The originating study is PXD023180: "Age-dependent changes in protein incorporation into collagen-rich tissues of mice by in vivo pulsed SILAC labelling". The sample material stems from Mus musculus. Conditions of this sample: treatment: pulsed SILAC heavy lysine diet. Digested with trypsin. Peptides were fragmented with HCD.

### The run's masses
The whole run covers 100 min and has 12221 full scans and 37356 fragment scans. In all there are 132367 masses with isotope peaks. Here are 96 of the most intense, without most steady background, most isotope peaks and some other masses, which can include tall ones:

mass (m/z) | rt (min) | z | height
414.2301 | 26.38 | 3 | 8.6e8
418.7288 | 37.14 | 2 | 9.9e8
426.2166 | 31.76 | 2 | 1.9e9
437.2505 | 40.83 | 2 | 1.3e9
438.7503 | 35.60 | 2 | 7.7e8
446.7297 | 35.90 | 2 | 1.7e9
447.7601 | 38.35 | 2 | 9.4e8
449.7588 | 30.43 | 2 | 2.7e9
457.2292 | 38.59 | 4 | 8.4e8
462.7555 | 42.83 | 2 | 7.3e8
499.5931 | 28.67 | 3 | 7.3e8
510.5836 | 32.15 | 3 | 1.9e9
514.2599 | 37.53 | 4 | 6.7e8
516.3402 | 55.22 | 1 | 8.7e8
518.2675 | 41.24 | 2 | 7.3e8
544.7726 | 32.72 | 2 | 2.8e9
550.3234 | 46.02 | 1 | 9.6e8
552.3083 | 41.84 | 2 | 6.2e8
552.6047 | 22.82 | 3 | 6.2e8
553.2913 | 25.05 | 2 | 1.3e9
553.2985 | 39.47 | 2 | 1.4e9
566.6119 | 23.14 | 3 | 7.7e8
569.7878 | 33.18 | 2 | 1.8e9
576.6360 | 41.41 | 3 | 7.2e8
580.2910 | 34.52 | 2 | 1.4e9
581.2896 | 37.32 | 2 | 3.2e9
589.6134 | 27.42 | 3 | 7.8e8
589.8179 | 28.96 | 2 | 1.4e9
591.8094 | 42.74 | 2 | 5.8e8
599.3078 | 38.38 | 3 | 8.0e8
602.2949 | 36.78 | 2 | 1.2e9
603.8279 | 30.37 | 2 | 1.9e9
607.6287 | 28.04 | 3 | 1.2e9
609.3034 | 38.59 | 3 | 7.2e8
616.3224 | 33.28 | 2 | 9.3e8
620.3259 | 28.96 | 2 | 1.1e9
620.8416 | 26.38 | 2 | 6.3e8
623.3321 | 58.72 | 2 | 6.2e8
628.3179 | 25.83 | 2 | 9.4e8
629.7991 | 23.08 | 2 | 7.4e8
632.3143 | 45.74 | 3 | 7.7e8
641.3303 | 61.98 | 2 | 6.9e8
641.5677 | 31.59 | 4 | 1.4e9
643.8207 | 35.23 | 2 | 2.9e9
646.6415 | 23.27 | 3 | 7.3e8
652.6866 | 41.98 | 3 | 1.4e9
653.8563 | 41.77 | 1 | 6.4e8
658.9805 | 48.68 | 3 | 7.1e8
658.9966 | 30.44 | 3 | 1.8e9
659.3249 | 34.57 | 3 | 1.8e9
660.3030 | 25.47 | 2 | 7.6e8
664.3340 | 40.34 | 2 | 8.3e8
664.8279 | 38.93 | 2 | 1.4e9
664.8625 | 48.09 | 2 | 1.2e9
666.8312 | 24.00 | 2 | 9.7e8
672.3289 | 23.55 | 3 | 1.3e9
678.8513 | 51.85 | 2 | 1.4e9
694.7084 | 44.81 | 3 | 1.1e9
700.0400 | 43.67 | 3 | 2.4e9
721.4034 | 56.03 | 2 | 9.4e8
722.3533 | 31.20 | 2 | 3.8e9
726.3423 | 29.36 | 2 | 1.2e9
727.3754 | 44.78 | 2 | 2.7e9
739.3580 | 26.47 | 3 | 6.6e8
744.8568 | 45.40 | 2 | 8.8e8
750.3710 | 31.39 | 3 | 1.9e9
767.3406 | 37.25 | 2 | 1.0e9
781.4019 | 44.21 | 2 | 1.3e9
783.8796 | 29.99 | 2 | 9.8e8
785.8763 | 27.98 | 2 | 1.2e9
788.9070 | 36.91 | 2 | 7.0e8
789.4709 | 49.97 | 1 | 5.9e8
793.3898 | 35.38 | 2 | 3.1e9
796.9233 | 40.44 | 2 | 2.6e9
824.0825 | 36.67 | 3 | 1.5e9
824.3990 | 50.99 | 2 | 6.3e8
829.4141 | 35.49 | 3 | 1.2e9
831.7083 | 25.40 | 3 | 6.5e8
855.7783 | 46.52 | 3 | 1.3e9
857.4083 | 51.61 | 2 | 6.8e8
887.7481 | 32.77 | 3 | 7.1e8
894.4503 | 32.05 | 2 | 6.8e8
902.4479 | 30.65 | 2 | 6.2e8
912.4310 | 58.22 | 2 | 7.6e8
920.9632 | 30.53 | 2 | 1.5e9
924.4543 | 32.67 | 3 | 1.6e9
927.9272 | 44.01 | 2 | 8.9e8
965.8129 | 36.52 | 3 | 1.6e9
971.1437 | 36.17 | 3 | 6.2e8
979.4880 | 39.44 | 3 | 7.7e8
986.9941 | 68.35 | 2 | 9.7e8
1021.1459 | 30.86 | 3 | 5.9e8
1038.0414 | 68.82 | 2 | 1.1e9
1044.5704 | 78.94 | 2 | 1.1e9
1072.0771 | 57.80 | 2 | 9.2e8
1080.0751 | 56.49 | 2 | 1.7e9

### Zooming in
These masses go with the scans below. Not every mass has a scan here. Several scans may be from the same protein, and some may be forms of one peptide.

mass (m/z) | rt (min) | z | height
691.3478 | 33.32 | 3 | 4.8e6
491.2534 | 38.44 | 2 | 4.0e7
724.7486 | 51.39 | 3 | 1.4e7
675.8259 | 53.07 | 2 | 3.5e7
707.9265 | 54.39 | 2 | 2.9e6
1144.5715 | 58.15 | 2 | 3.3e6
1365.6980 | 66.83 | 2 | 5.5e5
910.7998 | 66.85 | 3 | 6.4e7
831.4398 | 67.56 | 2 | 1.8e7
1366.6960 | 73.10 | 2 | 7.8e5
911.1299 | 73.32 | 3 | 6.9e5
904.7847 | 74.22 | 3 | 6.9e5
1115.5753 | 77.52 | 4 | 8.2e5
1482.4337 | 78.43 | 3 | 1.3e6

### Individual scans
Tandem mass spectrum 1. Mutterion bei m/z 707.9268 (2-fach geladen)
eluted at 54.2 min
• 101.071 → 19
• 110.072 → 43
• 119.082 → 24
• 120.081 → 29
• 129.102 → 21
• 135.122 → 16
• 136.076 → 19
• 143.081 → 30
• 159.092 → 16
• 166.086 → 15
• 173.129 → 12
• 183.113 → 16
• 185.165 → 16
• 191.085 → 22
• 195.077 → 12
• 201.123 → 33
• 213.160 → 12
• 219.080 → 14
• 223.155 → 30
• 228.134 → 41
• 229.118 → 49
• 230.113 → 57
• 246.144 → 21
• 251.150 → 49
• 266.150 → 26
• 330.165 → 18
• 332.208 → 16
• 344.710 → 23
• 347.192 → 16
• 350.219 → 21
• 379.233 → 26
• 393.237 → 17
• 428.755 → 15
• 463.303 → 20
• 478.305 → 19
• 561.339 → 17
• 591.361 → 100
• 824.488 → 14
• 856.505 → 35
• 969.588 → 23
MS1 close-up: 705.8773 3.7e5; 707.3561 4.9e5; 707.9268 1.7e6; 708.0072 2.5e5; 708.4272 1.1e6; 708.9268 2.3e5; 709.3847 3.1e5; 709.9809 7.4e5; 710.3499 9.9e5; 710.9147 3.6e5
Interpretation: HIVLQPPAIVTQV [near certain]
From: Collagen alpha-3(VI) chain (Col6a3, E9PWQ3)
Peaks accounted for:
• 101.071 → 19 = immonium Q
• 110.072 → 43 = immonium H
• 119.082 → 24 = n/a
• 120.081 → 29 = n/a
• 129.102 → 21 = n/a
• 135.122 → 16 = n/a
• 136.076 → 19 = n/a
• 143.081 → 30 = n/a
• 159.092 → 16 = n/a
• 166.086 → 15 = n/a
• 173.129 → 12 = int VT-CO
• 183.113 → 16 = int VT-H2O
• 185.165 → 16 = int IV-CO
• 191.085 → 22 = n/a
• 195.077 → 12 = n/a
• 201.123 → 33 = int VT
• 213.160 → 12 = int IV
• 219.080 → 14 = n/a
• 223.155 → 30 = a2
• 228.134 → 41 = y2-H2O
• 229.118 → 49 = y2-NH3
• 230.113 → 57 = int TQ
• 246.144 → 21 = y2
• 251.150 → 49 = b2
• 266.150 → 26 = int PPA
• 330.165 → 18 = y3-NH3
• 332.208 → 16 = b3-H2O
• 344.710 → 23 = b6²⁺
• 347.192 → 16 = y3
• 350.219 → 21 = b3
• 379.233 → 26 = int PPAI
• 393.237 → 17 = b7²⁺
• 428.755 → 15 = b8²⁺
• 463.303 → 20 = b4
• 478.305 → 19 = int PPAIV
• 561.339 → 17 = n/a
• 591.361 → 100 = b5
• 824.488 → 14 = y8
• 856.505 → 35 = b8
• 969.588 → 23 = b9

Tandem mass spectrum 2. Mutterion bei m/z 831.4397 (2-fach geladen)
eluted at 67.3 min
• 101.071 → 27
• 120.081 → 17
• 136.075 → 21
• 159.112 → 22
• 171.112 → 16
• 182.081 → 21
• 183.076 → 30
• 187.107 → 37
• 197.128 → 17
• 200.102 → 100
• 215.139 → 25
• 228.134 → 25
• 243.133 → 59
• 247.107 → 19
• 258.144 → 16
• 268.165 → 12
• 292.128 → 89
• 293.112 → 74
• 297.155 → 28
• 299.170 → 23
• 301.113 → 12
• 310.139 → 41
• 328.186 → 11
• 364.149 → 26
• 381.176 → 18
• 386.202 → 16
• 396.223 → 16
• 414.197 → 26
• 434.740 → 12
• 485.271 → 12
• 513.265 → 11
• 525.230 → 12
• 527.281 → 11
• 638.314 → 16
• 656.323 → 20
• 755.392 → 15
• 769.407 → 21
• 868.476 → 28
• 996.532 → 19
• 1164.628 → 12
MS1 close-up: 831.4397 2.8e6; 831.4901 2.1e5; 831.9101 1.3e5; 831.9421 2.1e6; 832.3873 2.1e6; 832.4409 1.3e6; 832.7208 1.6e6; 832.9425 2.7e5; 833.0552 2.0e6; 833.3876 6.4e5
Interpretation: LEIGQDLVQVSVAQY [near certain]
From: Collagen alpha-3(VI) chain (Col6a3, E9PWQ3)
Peaks accounted for:
• 101.071 → 27 = immonium Q
• 120.081 → 17 = n/a
• 136.075 → 21 = immonium Y
• 159.112 → 22 = n/a
• 171.112 → 16 = n/a
• 182.081 → 21 = y1
• 183.076 → 30 = n/a
• 187.107 → 37 = n/a
• 197.128 → 17 = n/a
• 200.102 → 100 = n/a
• 215.139 → 25 = a2
• 228.134 → 25 = n/a
• 243.133 → 59 = b2
• 247.107 → 19 = n/a
• 258.144 → 16 = int SVA
• 268.165 → 12 = n/a
• 292.128 → 89 = y2-H2O
• 293.112 → 74 = y2-NH3
• 297.155 → 28 = n/a
• 299.170 → 23 = int IGQ
• 301.113 → 12 = int GQD
• 310.139 → 41 = y2
• 328.186 → 11 = int DLV
• 364.149 → 26 = y3-NH3
• 381.176 → 18 = y3
• 386.202 → 16 = int SVAQ
• 396.223 → 16 = n/a
• 414.197 → 26 = int IGQD
• 434.740 → 12 = n/a
• 485.271 → 12 = n/a
• 513.265 → 11 = n/a
• 525.230 → 12 = n/a
• 527.281 → 11 = n/a
• 638.314 → 16 = b6-H2O
• 656.323 → 20 = b6
• 755.392 → 15 = n/a
• 769.407 → 21 = b7
• 868.476 → 28 = b8
• 996.532 → 19 = b9
• 1164.628 → 12 = b11-H2O

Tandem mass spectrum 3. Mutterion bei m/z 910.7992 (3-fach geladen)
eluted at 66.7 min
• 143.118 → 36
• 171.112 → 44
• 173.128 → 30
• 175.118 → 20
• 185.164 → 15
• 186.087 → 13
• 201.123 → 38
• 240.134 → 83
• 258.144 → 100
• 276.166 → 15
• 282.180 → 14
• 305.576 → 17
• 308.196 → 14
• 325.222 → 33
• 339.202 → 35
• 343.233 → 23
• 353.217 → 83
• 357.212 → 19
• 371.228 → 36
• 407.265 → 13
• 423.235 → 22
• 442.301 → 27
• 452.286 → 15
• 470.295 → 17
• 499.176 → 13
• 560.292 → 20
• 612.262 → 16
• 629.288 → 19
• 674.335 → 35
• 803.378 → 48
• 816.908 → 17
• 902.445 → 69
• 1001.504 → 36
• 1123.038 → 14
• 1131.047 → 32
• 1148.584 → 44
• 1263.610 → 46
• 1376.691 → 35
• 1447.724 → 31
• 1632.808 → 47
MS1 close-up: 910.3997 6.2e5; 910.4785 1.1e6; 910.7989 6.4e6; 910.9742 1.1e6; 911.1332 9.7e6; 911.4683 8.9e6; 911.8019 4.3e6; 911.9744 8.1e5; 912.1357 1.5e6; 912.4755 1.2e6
Interpretation: GLSLVGGESANIGQALDFVVENHFTR [near certain]
From: Collagen alpha-3(VI) chain (Col6a3, E9PWQ3)
Peaks accounted for:
• 143.118 → 36 = a2
• 171.112 → 44 = b2
• 173.128 → 30 = int LS-CO
• 175.118 → 20 = y1
• 185.164 → 15 = n/a
• 186.087 → 13 = int AN
• 201.123 → 38 = int LS
• 240.134 → 83 = b3-H2O
• 258.144 → 100 = b3
• 276.166 → 15 = y2
• 282.180 → 14 = n/a
• 305.576 → 17 = n/a
• 308.196 → 14 = n/a
• 325.222 → 33 = n/a
• 339.202 → 35 = n/a
• 343.233 → 23 = a4
• 353.217 → 83 = b4-H2O
• 357.212 → 19 = int SLVG
• 371.228 → 36 = b4
• 407.265 → 13 = n/a
• 423.235 → 22 = y3
• 442.301 → 27 = a5
• 452.286 → 15 = b5-H2O
• 470.295 → 17 = b5
• 499.176 → 13 = n/a
• 560.292 → 20 = y4
• 612.262 → 16 = n/a
• 629.288 → 19 = n/a
• 674.335 → 35 = y5
• 803.378 → 48 = y6
• 816.908 → 17 = y14²⁺
• 902.445 → 69 = y7
• 1001.504 → 36 = y8
• 1123.038 → 14 = n/a
• 1131.047 → 32 = y21²⁺
• 1148.584 → 44 = y9
• 1263.610 → 46 = y10
• 1376.691 → 35 = y11
• 1447.724 → 31 = y12
• 1632.808 → 47 = y14

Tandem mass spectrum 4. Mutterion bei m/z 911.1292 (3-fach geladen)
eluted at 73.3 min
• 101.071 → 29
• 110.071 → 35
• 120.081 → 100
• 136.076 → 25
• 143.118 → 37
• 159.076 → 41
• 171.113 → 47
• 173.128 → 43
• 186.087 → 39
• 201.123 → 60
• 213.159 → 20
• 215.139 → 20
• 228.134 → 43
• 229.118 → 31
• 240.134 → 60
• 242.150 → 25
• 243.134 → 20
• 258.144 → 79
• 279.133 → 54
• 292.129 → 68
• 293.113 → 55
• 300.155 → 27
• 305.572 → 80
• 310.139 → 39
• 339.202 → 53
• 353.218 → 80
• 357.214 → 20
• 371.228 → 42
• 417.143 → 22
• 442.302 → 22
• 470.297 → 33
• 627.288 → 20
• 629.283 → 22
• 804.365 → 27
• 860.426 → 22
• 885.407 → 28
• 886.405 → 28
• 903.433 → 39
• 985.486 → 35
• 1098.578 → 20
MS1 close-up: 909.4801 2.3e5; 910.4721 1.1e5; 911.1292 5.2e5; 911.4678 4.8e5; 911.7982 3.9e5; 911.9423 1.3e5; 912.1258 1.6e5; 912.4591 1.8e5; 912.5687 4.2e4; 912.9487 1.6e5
Interpretation: GLSLVGGESANIGQALDFVVENHFTR(cit) [toss-up]
From: Collagen alpha-3(VI) chain (Col6a3, E9PWQ3), if the peptide is right
Peaks accounted for:
• 101.071 → 29 = immonium Q
• 110.071 → 35 = immonium H
• 120.081 → 100 = immonium F
• 136.076 → 25 = n/a
• 143.118 → 37 = a2
• 159.076 → 41 = y1-NH3
• 171.113 → 47 = b2
• 173.128 → 43 = int LS-CO
• 186.087 → 39 = int AN
• 201.123 → 60 = int LS
• 213.159 → 20 = int LV
• 215.139 → 20 = n/a
• 228.134 → 43 = int NI
• 229.118 → 31 = int LD
• 240.134 → 60 = b3-H2O
• 242.150 → 25 = n/a
• 243.134 → 20 = n/a
• 258.144 → 79 = b3
• 279.133 → 54 = n/a
• 292.129 → 68 = n/a
• 293.113 → 55 = n/a
• 300.155 → 27 = int ALD
• 305.572 → 80 = n/a
• 310.139 → 39 = n/a
• 339.202 → 53 = n/a
• 353.218 → 80 = b4-H2O
• 357.214 → 20 = int SLVG
• 371.228 → 42 = b4
• 417.143 → 22 = n/a
• 442.302 → 22 = a5
• 470.297 → 33 = b5
• 627.288 → 20 = n/a
• 629.283 → 22 = n/a
• 804.365 → 27 = y6
• 860.426 → 22 = n/a
• 885.407 → 28 = n/a
• 886.405 → 28 = y7-NH3
• 903.433 → 39 = y7
• 985.486 → 35 = b11
• 1098.578 → 20 = b12

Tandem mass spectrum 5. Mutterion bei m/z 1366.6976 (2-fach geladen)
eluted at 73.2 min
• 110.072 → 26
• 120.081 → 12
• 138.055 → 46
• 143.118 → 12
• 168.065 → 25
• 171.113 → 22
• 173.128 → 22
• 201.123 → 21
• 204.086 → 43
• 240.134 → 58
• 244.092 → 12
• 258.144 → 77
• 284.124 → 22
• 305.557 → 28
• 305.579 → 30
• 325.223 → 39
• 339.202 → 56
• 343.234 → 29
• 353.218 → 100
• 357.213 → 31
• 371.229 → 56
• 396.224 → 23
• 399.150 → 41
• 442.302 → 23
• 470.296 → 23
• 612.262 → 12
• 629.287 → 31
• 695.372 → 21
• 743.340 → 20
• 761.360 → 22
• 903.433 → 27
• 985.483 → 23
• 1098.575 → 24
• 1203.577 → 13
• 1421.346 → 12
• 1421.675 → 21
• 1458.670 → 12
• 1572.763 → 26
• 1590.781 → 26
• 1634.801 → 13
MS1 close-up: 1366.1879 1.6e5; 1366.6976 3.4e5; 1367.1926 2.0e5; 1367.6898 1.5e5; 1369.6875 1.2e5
Interpretation: GLSLVGGESANIGQALDFVVENHFTR isolated at M+2 [long shot] / GLSLVGGESANIGQALDFVVEN(deam)HFTR isolated at M+1 [long shot]
The extra dalton could be deamidation or an isotope peak.
From: Collagen alpha-3(VI) chain (Col6a3, E9PWQ3), if the peptide is right
Peaks accounted for under the best match:
• 110.072 → 26 = immonium H
• 120.081 → 12 = immonium F
• 138.055 → 46 = n/a
• 143.118 → 12 = a2
• 168.065 → 25 = n/a
• 171.113 → 22 = b2
• 173.128 → 22 = n/a
• 201.123 → 21 = n/a
• 204.086 → 43 = n/a
• 240.134 → 58 = b3-H2O
• 244.092 → 12 = int GGE
• 258.144 → 77 = b3
• 284.124 → 22 = n/a
• 305.557 → 28 = n/a
• 305.579 → 30 = n/a
• 325.223 → 39 = n/a
• 339.202 → 56 = n/a
• 343.234 → 29 = a4
• 353.218 → 100 = b4-H2O
• 357.213 → 31 = int SLVG
• 371.229 → 56 = b4
• 396.224 → 23 = n/a
• 399.150 → 41 = n/a
• 442.302 → 23 = a5
• 470.296 → 23 = b5
• 612.262 → 12 = n/a
• 629.287 → 31 = n/a
• 695.372 → 21 = b8-H2O
• 743.340 → 20 = n/a
• 761.360 → 22 = n/a
• 903.433 → 27 = n/a
• 985.483 → 23 = n/a
• 1098.575 → 24 = b12
• 1203.577 → 13 = n/a
• 1421.346 → 12 = n/a
• 1421.675 → 21 = n/a
• 1458.670 → 12 = n/a
• 1572.763 → 26 = n/a
• 1590.781 → 26 = n/a
• 1634.801 → 13 = n/a

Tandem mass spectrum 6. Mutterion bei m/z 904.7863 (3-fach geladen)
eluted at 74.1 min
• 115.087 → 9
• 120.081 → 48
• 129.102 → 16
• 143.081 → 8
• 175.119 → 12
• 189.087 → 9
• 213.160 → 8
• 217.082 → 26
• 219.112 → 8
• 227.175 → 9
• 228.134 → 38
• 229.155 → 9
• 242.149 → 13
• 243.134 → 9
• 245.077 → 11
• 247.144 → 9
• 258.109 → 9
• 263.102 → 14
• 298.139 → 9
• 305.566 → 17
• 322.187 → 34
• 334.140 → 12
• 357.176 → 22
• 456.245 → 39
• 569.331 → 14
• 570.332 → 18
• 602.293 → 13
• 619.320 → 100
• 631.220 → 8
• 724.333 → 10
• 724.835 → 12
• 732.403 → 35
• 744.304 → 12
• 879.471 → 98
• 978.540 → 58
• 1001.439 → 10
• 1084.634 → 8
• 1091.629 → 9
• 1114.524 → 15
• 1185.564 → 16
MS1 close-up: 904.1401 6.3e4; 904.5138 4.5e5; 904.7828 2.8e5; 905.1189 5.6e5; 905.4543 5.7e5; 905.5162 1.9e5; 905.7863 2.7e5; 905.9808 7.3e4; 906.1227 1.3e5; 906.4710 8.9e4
Interpretation: AADEDELKEIAFDSSLVFIPAEFR [near certain]
From: Collagen alpha-3(VI) chain (Col6a3, E9PWQ3)
Peaks accounted for:
• 115.087 → 9 = a2
• 120.081 → 48 = immonium F
• 129.102 → 16 = n/a
• 143.081 → 8 = b2
• 175.119 → 12 = y1
• 189.087 → 9 = n/a
• 213.160 → 8 = int LV
• 217.082 → 26 = int DE-CO
• 219.112 → 8 = int AF
• 227.175 → 9 = n/a
• 228.134 → 38 = n/a
• 229.155 → 9 = n/a
• 242.149 → 13 = n/a
• 243.134 → 9 = int EL
• 245.077 → 11 = int DE
• 247.144 → 9 = int VF
• 258.109 → 9 = b3
• 263.102 → 14 = int FD
• 298.139 → 9 = int PAE
• 305.566 → 17 = n/a
• 322.187 → 34 = y2
• 334.140 → 12 = int AFD
• 357.176 → 22 = n/a
• 456.245 → 39 = n/a
• 569.331 → 14 = n/a
• 570.332 → 18 = n/a
• 602.293 → 13 = y5-NH3
• 619.320 → 100 = y5
• 631.220 → 8 = b6
• 724.333 → 10 = b13²⁺
• 724.835 → 12 = b13²⁺ isotope
• 732.403 → 35 = y6
• 744.304 → 12 = b7
• 879.471 → 98 = y7
• 978.540 → 58 = y8
• 1001.439 → 10 = b9
• 1084.634 → 8 = n/a
• 1091.629 → 9 = y9
• 1114.524 → 15 = b10
• 1185.564 → 16 = b11

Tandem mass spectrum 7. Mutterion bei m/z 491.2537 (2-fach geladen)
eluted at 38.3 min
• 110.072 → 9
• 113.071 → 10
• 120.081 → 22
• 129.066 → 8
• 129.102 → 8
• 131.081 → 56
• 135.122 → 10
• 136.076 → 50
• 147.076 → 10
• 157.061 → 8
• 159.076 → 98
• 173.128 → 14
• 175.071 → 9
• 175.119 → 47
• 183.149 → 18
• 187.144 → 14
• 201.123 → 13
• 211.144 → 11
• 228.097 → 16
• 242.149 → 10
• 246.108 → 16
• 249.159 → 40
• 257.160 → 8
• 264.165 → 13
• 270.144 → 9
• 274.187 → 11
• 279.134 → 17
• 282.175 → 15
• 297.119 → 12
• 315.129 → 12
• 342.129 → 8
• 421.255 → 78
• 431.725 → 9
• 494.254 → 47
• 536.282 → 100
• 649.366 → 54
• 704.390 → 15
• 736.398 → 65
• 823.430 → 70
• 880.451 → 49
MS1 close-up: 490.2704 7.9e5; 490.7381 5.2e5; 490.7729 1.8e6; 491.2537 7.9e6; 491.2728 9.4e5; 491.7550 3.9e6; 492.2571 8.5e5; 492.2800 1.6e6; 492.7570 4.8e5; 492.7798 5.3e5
Interpretation: TGSSLDFVR [near certain]
From: Collagen alpha-3(VI) chain (Col6a3, E9PWQ3)
Peaks accounted for:
• 110.072 → 9 = n/a
• 113.071 → 10 = n/a
• 120.081 → 22 = immonium F
• 129.066 → 8 = n/a
• 129.102 → 8 = n/a
• 131.081 → 56 = a2
• 135.122 → 10 = n/a
• 136.076 → 50 = n/a
• 147.076 → 10 = int SS-CO
• 157.061 → 8 = int SS-H2O
• 159.076 → 98 = b2
• 173.128 → 14 = int SL-CO
• 175.071 → 9 = int SS
• 175.119 → 47 = y1
• 183.149 → 18 = n/a
• 187.144 → 14 = n/a
• 201.123 → 13 = int SL
• 211.144 → 11 = n/a
• 228.097 → 16 = b3-H2O
• 242.149 → 10 = n/a
• 246.108 → 16 = b3
• 249.159 → 40 = n/a
• 257.160 → 8 = y2-NH3
• 264.165 → 13 = n/a
• 270.144 → 9 = n/a
• 274.187 → 11 = y2
• 279.134 → 17 = n/a
• 282.175 → 15 = n/a
• 297.119 → 12 = n/a
• 315.129 → 12 = b4-H2O
• 342.129 → 8 = n/a
• 421.255 → 78 = y3
• 431.725 → 9 = y8-H2O²⁺
• 494.254 → 47 = n/a
• 536.282 → 100 = y4
• 649.366 → 54 = y5
• 704.390 → 15 = n/a
• 736.398 → 65 = y6
• 823.430 → 70 = y7
• 880.451 → 49 = y8

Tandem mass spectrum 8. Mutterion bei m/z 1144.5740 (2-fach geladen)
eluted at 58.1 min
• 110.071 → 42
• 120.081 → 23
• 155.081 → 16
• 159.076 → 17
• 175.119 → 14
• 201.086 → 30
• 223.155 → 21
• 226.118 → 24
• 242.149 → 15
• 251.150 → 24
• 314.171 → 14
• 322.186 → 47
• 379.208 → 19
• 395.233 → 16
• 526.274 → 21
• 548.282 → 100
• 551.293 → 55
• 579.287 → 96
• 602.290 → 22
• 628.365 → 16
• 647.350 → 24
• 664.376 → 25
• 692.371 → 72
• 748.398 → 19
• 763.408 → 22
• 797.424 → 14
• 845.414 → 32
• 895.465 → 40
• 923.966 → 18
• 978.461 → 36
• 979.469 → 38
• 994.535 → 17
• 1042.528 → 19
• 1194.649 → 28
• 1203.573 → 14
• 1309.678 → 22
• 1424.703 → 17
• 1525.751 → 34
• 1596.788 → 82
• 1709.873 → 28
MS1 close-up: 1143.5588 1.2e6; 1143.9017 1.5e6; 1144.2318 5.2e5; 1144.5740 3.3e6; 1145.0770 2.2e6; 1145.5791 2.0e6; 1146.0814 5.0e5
Interpretation: AELQHIATDDSLVFTVPEFR [very likely]
From: Collagen alpha-3(VI) chain (Col6a3, E9PWQ3)
Peaks accounted for:
• 110.071 → 42 = immonium H
• 120.081 → 23 = immonium F
• 155.081 → 16 = n/a
• 159.076 → 17 = n/a
• 175.119 → 14 = y1
• 201.086 → 30 = b2
• 223.155 → 21 = int HI-CO
• 226.118 → 24 = n/a
• 242.149 → 15 = int LQ
• 251.150 → 24 = int HI
• 314.171 → 14 = b3
• 322.186 → 47 = y2
• 379.208 → 19 = int LQH
• 395.233 → 16 = n/a
• 526.274 → 21 = n/a
• 548.282 → 100 = y4
• 551.293 → 55 = a5
• 579.287 → 96 = b5
• 602.290 → 22 = n/a
• 628.365 → 16 = n/a
• 647.350 → 24 = y5
• 664.376 → 25 = a6
• 692.371 → 72 = b6
• 748.398 → 19 = y6
• 763.408 → 22 = b7
• 797.424 → 14 = n/a
• 845.414 → 32 = n/a
• 895.465 → 40 = y7
• 923.966 → 18 = y16²⁺
• 978.461 → 36 = n/a
• 979.469 → 38 = n/a
• 994.535 → 17 = y8
• 1042.528 → 19 = n/a
• 1194.649 → 28 = y10
• 1203.573 → 14 = n/a
• 1309.678 → 22 = y11
• 1424.703 → 17 = y12
• 1525.751 → 34 = y13
• 1596.788 → 82 = y14
• 1709.873 → 28 = y15

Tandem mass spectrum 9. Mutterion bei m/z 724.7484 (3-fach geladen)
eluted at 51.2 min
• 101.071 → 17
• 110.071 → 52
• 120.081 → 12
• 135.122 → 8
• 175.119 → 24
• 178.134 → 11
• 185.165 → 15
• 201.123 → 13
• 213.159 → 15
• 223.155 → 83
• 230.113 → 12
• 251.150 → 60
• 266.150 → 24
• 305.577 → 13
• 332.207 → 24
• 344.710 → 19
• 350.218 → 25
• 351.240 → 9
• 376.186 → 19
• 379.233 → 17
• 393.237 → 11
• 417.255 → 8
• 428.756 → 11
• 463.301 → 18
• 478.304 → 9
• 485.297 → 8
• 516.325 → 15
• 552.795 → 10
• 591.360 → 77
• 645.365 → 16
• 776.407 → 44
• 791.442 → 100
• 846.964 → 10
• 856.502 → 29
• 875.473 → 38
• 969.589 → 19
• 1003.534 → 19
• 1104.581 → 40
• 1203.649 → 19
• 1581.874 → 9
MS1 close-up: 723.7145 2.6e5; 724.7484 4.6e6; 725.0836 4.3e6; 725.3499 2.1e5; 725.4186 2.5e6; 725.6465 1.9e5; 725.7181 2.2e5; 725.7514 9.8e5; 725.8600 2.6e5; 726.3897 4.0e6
Compared with scan 1, this peptide measures about 757.38 Da heavier. The peaks in common include scan 1's b3, b4, b5, b6²⁺, b7²⁺, b8, b8²⁺ and b9. Moved by the same mass: scan 1's y2 to 1003.534 (y8 here), y3 to 1104.581 (y9 here), y8 to 1581.874 (y14 here).
Interpretation: HIVLQPPAIVTQVMEVNKR [near certain]
From: Collagen alpha-3(VI) chain (Col6a3, E9PWQ3)
Peaks accounted for:
• 101.071 → 17 = immonium Q
• 110.071 → 52 = immonium H
• 120.081 → 12 = n/a
• 135.122 → 8 = n/a
• 175.119 → 24 = y1
• 178.134 → 11 = n/a
• 185.165 → 15 = int IV-CO
• 201.123 → 13 = int VT
• 213.159 → 15 = int IV
• 223.155 → 83 = a2
• 230.113 → 12 = int TQ
• 251.150 → 60 = b2
• 266.150 → 24 = int PPA
• 305.577 → 13 = n/a
• 332.207 → 24 = b3-H2O
• 344.710 → 19 = b6²⁺
• 350.218 → 25 = b3
• 351.240 → 9 = n/a
• 376.186 → 19 = n/a
• 379.233 → 17 = int PPAI
• 393.237 → 11 = b7²⁺
• 417.255 → 8 = y3
• 428.756 → 11 = b8²⁺
• 463.301 → 18 = b4
• 478.304 → 9 = int PPAIV
• 485.297 → 8 = b9²⁺
• 516.325 → 15 = y4
• 552.795 → 10 = y9²⁺
• 591.360 → 77 = b5
• 645.365 → 16 = y5
• 776.407 → 44 = y6
• 791.442 → 100 = y14²⁺
• 846.964 → 10 = y15-NH3²⁺
• 856.502 → 29 = b8
• 875.473 → 38 = y7
• 969.589 → 19 = b9
• 1003.534 → 19 = y8
• 1104.581 → 40 = y9
• 1203.649 → 19 = y10
• 1581.874 → 9 = y14

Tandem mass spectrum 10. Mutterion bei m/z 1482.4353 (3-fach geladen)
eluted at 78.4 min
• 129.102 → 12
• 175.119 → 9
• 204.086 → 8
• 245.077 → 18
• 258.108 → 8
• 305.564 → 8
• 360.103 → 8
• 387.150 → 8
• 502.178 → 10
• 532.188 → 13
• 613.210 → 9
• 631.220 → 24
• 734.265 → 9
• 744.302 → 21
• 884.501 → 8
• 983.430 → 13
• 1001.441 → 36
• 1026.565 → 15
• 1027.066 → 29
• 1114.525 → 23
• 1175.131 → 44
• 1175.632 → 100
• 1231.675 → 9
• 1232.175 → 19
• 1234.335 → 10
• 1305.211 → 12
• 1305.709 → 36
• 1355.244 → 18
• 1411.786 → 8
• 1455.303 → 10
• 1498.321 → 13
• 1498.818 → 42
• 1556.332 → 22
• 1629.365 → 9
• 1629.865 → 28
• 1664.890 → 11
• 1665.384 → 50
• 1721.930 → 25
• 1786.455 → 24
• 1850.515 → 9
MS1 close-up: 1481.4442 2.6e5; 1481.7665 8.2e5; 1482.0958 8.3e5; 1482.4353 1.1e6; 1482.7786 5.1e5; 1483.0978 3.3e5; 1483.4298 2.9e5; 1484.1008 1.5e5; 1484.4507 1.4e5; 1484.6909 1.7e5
Interpretation: AADEDELKEIAFDSSLVFIPAEFRPAPLQN(deam)MLPSLMAPLR isolated at M+2 [toss-up] / AADEDELKEIAFDSSLVFIPAEFRPAPLQ(deam)NMLPSLMAPLR isolated at M+2 [long shot] / AADEDELKEIAFDSSLVFIPAEFRPAPLQNMLPSLMAPLR isolated at M+3 [long shot]
The extra dalton could be deamidation or an isotope peak.
From: Collagen alpha-3(VI) chain (Col6a3, E9PWQ3)
Peaks accounted for under the best match:
• 129.102 → 12 = n/a
• 175.119 → 9 = y1
• 204.086 → 8 = n/a
• 245.077 → 18 = int DE
• 258.108 → 8 = b3
• 305.564 → 8 = n/a
• 360.103 → 8 = int DED
• 387.150 → 8 = b4
• 502.178 → 10 = b5
• 532.188 → 13 = n/a
• 613.210 → 9 = b6-H2O
• 631.220 → 24 = b6
• 734.265 → 9 = n/a
• 744.302 → 21 = b7
• 884.501 → 8 = y8
• 983.430 → 13 = b9-H2O
• 1001.441 → 36 = b9
• 1026.565 → 15 = n/a
• 1027.066 → 29 = y18²⁺
• 1114.525 → 23 = b10
• 1175.131 → 44 = n/a
• 1175.632 → 100 = y21²⁺
• 1231.675 → 9 = n/a
• 1232.175 → 19 = y22²⁺
• 1234.335 → 10 = n/a
• 1305.211 → 12 = n/a
• 1305.709 → 36 = y23²⁺
• 1355.244 → 18 = y24²⁺
• 1411.786 → 8 = y25²⁺
• 1455.303 → 10 = y26²⁺
• 1498.321 → 13 = n/a
• 1498.818 → 42 = y27²⁺
• 1556.332 → 22 = y28²⁺
• 1629.365 → 9 = n/a
• 1629.865 → 28 = y29²⁺
• 1664.890 → 11 = n/a
• 1665.384 → 50 = y30²⁺
• 1721.930 → 25 = y31²⁺
• 1786.455 → 24 = y32²⁺
• 1850.515 → 9 = y33²⁺

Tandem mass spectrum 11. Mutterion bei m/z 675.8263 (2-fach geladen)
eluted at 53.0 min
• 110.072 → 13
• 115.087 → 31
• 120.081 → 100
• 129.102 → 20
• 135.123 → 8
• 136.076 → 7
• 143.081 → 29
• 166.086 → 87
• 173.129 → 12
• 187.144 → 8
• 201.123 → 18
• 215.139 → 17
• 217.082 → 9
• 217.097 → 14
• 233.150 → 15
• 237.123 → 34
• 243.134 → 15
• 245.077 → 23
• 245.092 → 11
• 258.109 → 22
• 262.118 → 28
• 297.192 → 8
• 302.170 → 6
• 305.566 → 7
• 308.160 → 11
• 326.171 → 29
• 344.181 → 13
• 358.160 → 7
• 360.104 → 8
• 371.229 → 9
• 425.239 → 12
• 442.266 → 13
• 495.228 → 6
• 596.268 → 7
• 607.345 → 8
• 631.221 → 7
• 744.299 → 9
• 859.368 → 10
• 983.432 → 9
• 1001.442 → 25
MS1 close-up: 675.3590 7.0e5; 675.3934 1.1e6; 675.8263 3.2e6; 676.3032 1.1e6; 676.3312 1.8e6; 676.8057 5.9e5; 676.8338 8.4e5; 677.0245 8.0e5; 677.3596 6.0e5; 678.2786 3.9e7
Compared with scan 6, this peptide measures about 1361.70 Da lighter. Recurring here: that scan's b2, b3, b6, b7 and b9.
Interpretation: AADEDELKEIAF [near certain]
From: Collagen alpha-3(VI) chain (Col6a3, E9PWQ3)
Peaks accounted for:
• 110.072 → 13 = n/a
• 115.087 → 31 = a2
• 120.081 → 100 = immonium F
• 129.102 → 20 = n/a
• 135.123 → 8 = n/a
• 136.076 → 7 = n/a
• 143.081 → 29 = b2
• 166.086 → 87 = y1
• 173.129 → 12 = n/a
• 187.144 → 8 = n/a
• 201.123 → 18 = n/a
• 215.139 → 17 = int EL-CO
• 217.082 → 9 = int DE-CO
• 217.097 → 14 = n/a
• 233.150 → 15 = n/a
• 237.123 → 34 = y2
• 243.134 → 15 = int EL
• 245.077 → 23 = int DE
• 245.092 → 11 = n/a
• 258.109 → 22 = b3
• 262.118 → 28 = n/a
• 297.192 → 8 = n/a
• 302.170 → 6 = n/a
• 305.566 → 7 = n/a
• 308.160 → 11 = n/a
• 326.171 → 29 = n/a
• 344.181 → 13 = n/a
• 358.160 → 7 = int DEL
• 360.104 → 8 = int DED
• 371.229 → 9 = int ELK
• 425.239 → 12 = y7²⁺
• 442.266 → 13 = int KEIA
• 495.228 → 6 = n/a
• 596.268 → 7 = n/a
• 607.345 → 8 = y5
• 631.221 → 7 = b6
• 744.299 → 9 = b7
• 859.368 → 10 = n/a
• 983.432 → 9 = b9-H2O
• 1001.442 → 25 = b9

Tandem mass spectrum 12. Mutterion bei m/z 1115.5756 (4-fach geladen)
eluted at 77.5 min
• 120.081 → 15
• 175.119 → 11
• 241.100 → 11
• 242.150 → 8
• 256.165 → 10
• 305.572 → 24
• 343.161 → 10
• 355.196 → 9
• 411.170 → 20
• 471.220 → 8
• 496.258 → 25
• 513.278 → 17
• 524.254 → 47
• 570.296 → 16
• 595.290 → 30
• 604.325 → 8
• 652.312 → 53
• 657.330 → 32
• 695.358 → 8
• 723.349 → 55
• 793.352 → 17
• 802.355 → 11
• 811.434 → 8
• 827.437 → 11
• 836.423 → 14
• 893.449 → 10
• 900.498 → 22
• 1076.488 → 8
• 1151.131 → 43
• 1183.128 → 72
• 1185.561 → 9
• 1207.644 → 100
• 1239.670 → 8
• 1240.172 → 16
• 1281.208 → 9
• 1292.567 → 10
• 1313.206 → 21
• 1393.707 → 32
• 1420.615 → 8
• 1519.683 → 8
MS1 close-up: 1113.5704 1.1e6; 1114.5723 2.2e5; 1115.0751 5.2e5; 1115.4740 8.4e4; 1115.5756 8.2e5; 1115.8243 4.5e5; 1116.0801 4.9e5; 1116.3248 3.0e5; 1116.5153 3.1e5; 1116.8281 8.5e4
Interpretation: AADEDELKEIAFDSSLVFIPAEFRPAPLQNMLPSLM(ox)APLR isolated at M+1 [long shot] / AADEDELKEIAFDSSLVFIPAEFRPAPLQNMLP(ox)SLMAPLR isolated at M+1 [long shot] / AADEDELKEIAFDSSLVFIPAEFRPAPLQNMLPSLMAP(ox)LR isolated at M+1 [long shot]
Same sequence; the site is what is uncertain.
From: Collagen alpha-3(VI) chain (Col6a3, E9PWQ3), if the peptide is right
Peaks accounted for under the best match:
• 120.081 → 15 = immonium F
• 175.119 → 11 = y1
• 241.100 → 11 = n/a
• 242.150 → 8 = n/a
• 256.165 → 10 = n/a
• 305.572 → 24 = n/a
• 343.161 → 10 = n/a
• 355.196 → 9 = n/a
• 411.170 → 20 = n/a
• 471.220 → 8 = n/a
• 496.258 → 25 = n/a
• 513.278 → 17 = n/a
• 524.254 → 47 = n/a
• 570.296 → 16 = n/a
• 595.290 → 30 = n/a
• 604.325 → 8 = n/a
• 652.312 → 53 = n/a
• 657.330 → 32 = n/a
• 695.358 → 8 = n/a
• 723.349 → 55 = n/a
• 793.352 → 17 = n/a
• 802.355 → 11 = b15-H2O²⁺
• 811.434 → 8 = n/a
• 827.437 → 11 = n/a
• 836.423 → 14 = n/a
• 893.449 → 10 = n/a
• 900.498 → 22 = y8
• 1076.488 → 8 = n/a
• 1151.131 → 43 = y21-CH4SO²⁺
• 1183.128 → 72 = y21²⁺
• 1185.561 → 9 = b11
• 1207.644 → 100 = n/a
• 1239.670 → 8 = y22²⁺
• 1240.172 → 16 = y22²⁺ isotope
• 1281.208 → 9 = y23-CH4SO²⁺
• 1292.567 → 10 = n/a
• 1313.206 → 21 = y23²⁺
• 1393.707 → 32 = n/a
• 1420.615 → 8 = n/a
• 1519.683 → 8 = n/a

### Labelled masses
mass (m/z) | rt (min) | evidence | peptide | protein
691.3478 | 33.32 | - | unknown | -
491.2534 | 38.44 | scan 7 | TGSSLDFVR | Col6a3
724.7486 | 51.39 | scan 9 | HIVLQPPAIVTQVMEVNKR | Col6a3
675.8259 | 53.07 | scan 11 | AADEDELKEIAF | Col6a3
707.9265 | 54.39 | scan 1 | HIVLQPPAIVTQV | Col6a3
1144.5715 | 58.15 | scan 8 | AELQHIATDDSLVFTVPEFR | Col6a3
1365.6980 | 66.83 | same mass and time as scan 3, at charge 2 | GLSLVGGESANIGQALDFVVENHFTR | Col6a3
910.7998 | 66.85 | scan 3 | GLSLVGGESANIGQALDFVVENHFTR | Col6a3
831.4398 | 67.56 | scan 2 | LEIGQDLVQVSVAQY | Col6a3
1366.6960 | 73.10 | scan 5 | GLSLVGGESANIGQALDFVVENHFTR isolated at M+2 (only a guess) | Col6a3, if the peptide is right
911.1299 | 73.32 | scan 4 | GLSLVGGESANIGQALDFVVENHFTR(cit) (only a guess) | Col6a3, if the peptide is right
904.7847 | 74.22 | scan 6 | AADEDELKEIAFDSSLVFIPAEFR | Col6a3
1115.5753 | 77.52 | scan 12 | AADEDELKEIAFDSSLVFIPAEFRPAPLQNMLPSLM(ox)APLR isolated at M+1 (only a guess) | Col6a3, if the peptide is right
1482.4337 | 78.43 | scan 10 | AADEDELKEIAFDSSLVFIPAEFRPAPLQN(deam)MLPSLMAPLR isolated at M+2 (uncertain) | Col6a3

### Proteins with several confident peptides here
- Scans 1, 2, 3, 6, 7, 8, 9, 10 and 11: 9 peptides of Collagen alpha-3(VI) chain (Col6a3, E9PWQ3). These scans cover residues 310-335, 386-405, 425-443, 474-488, 524-532 and 585-624 of its 3284 residues. Scans 4, 5 and 12 may belong here too.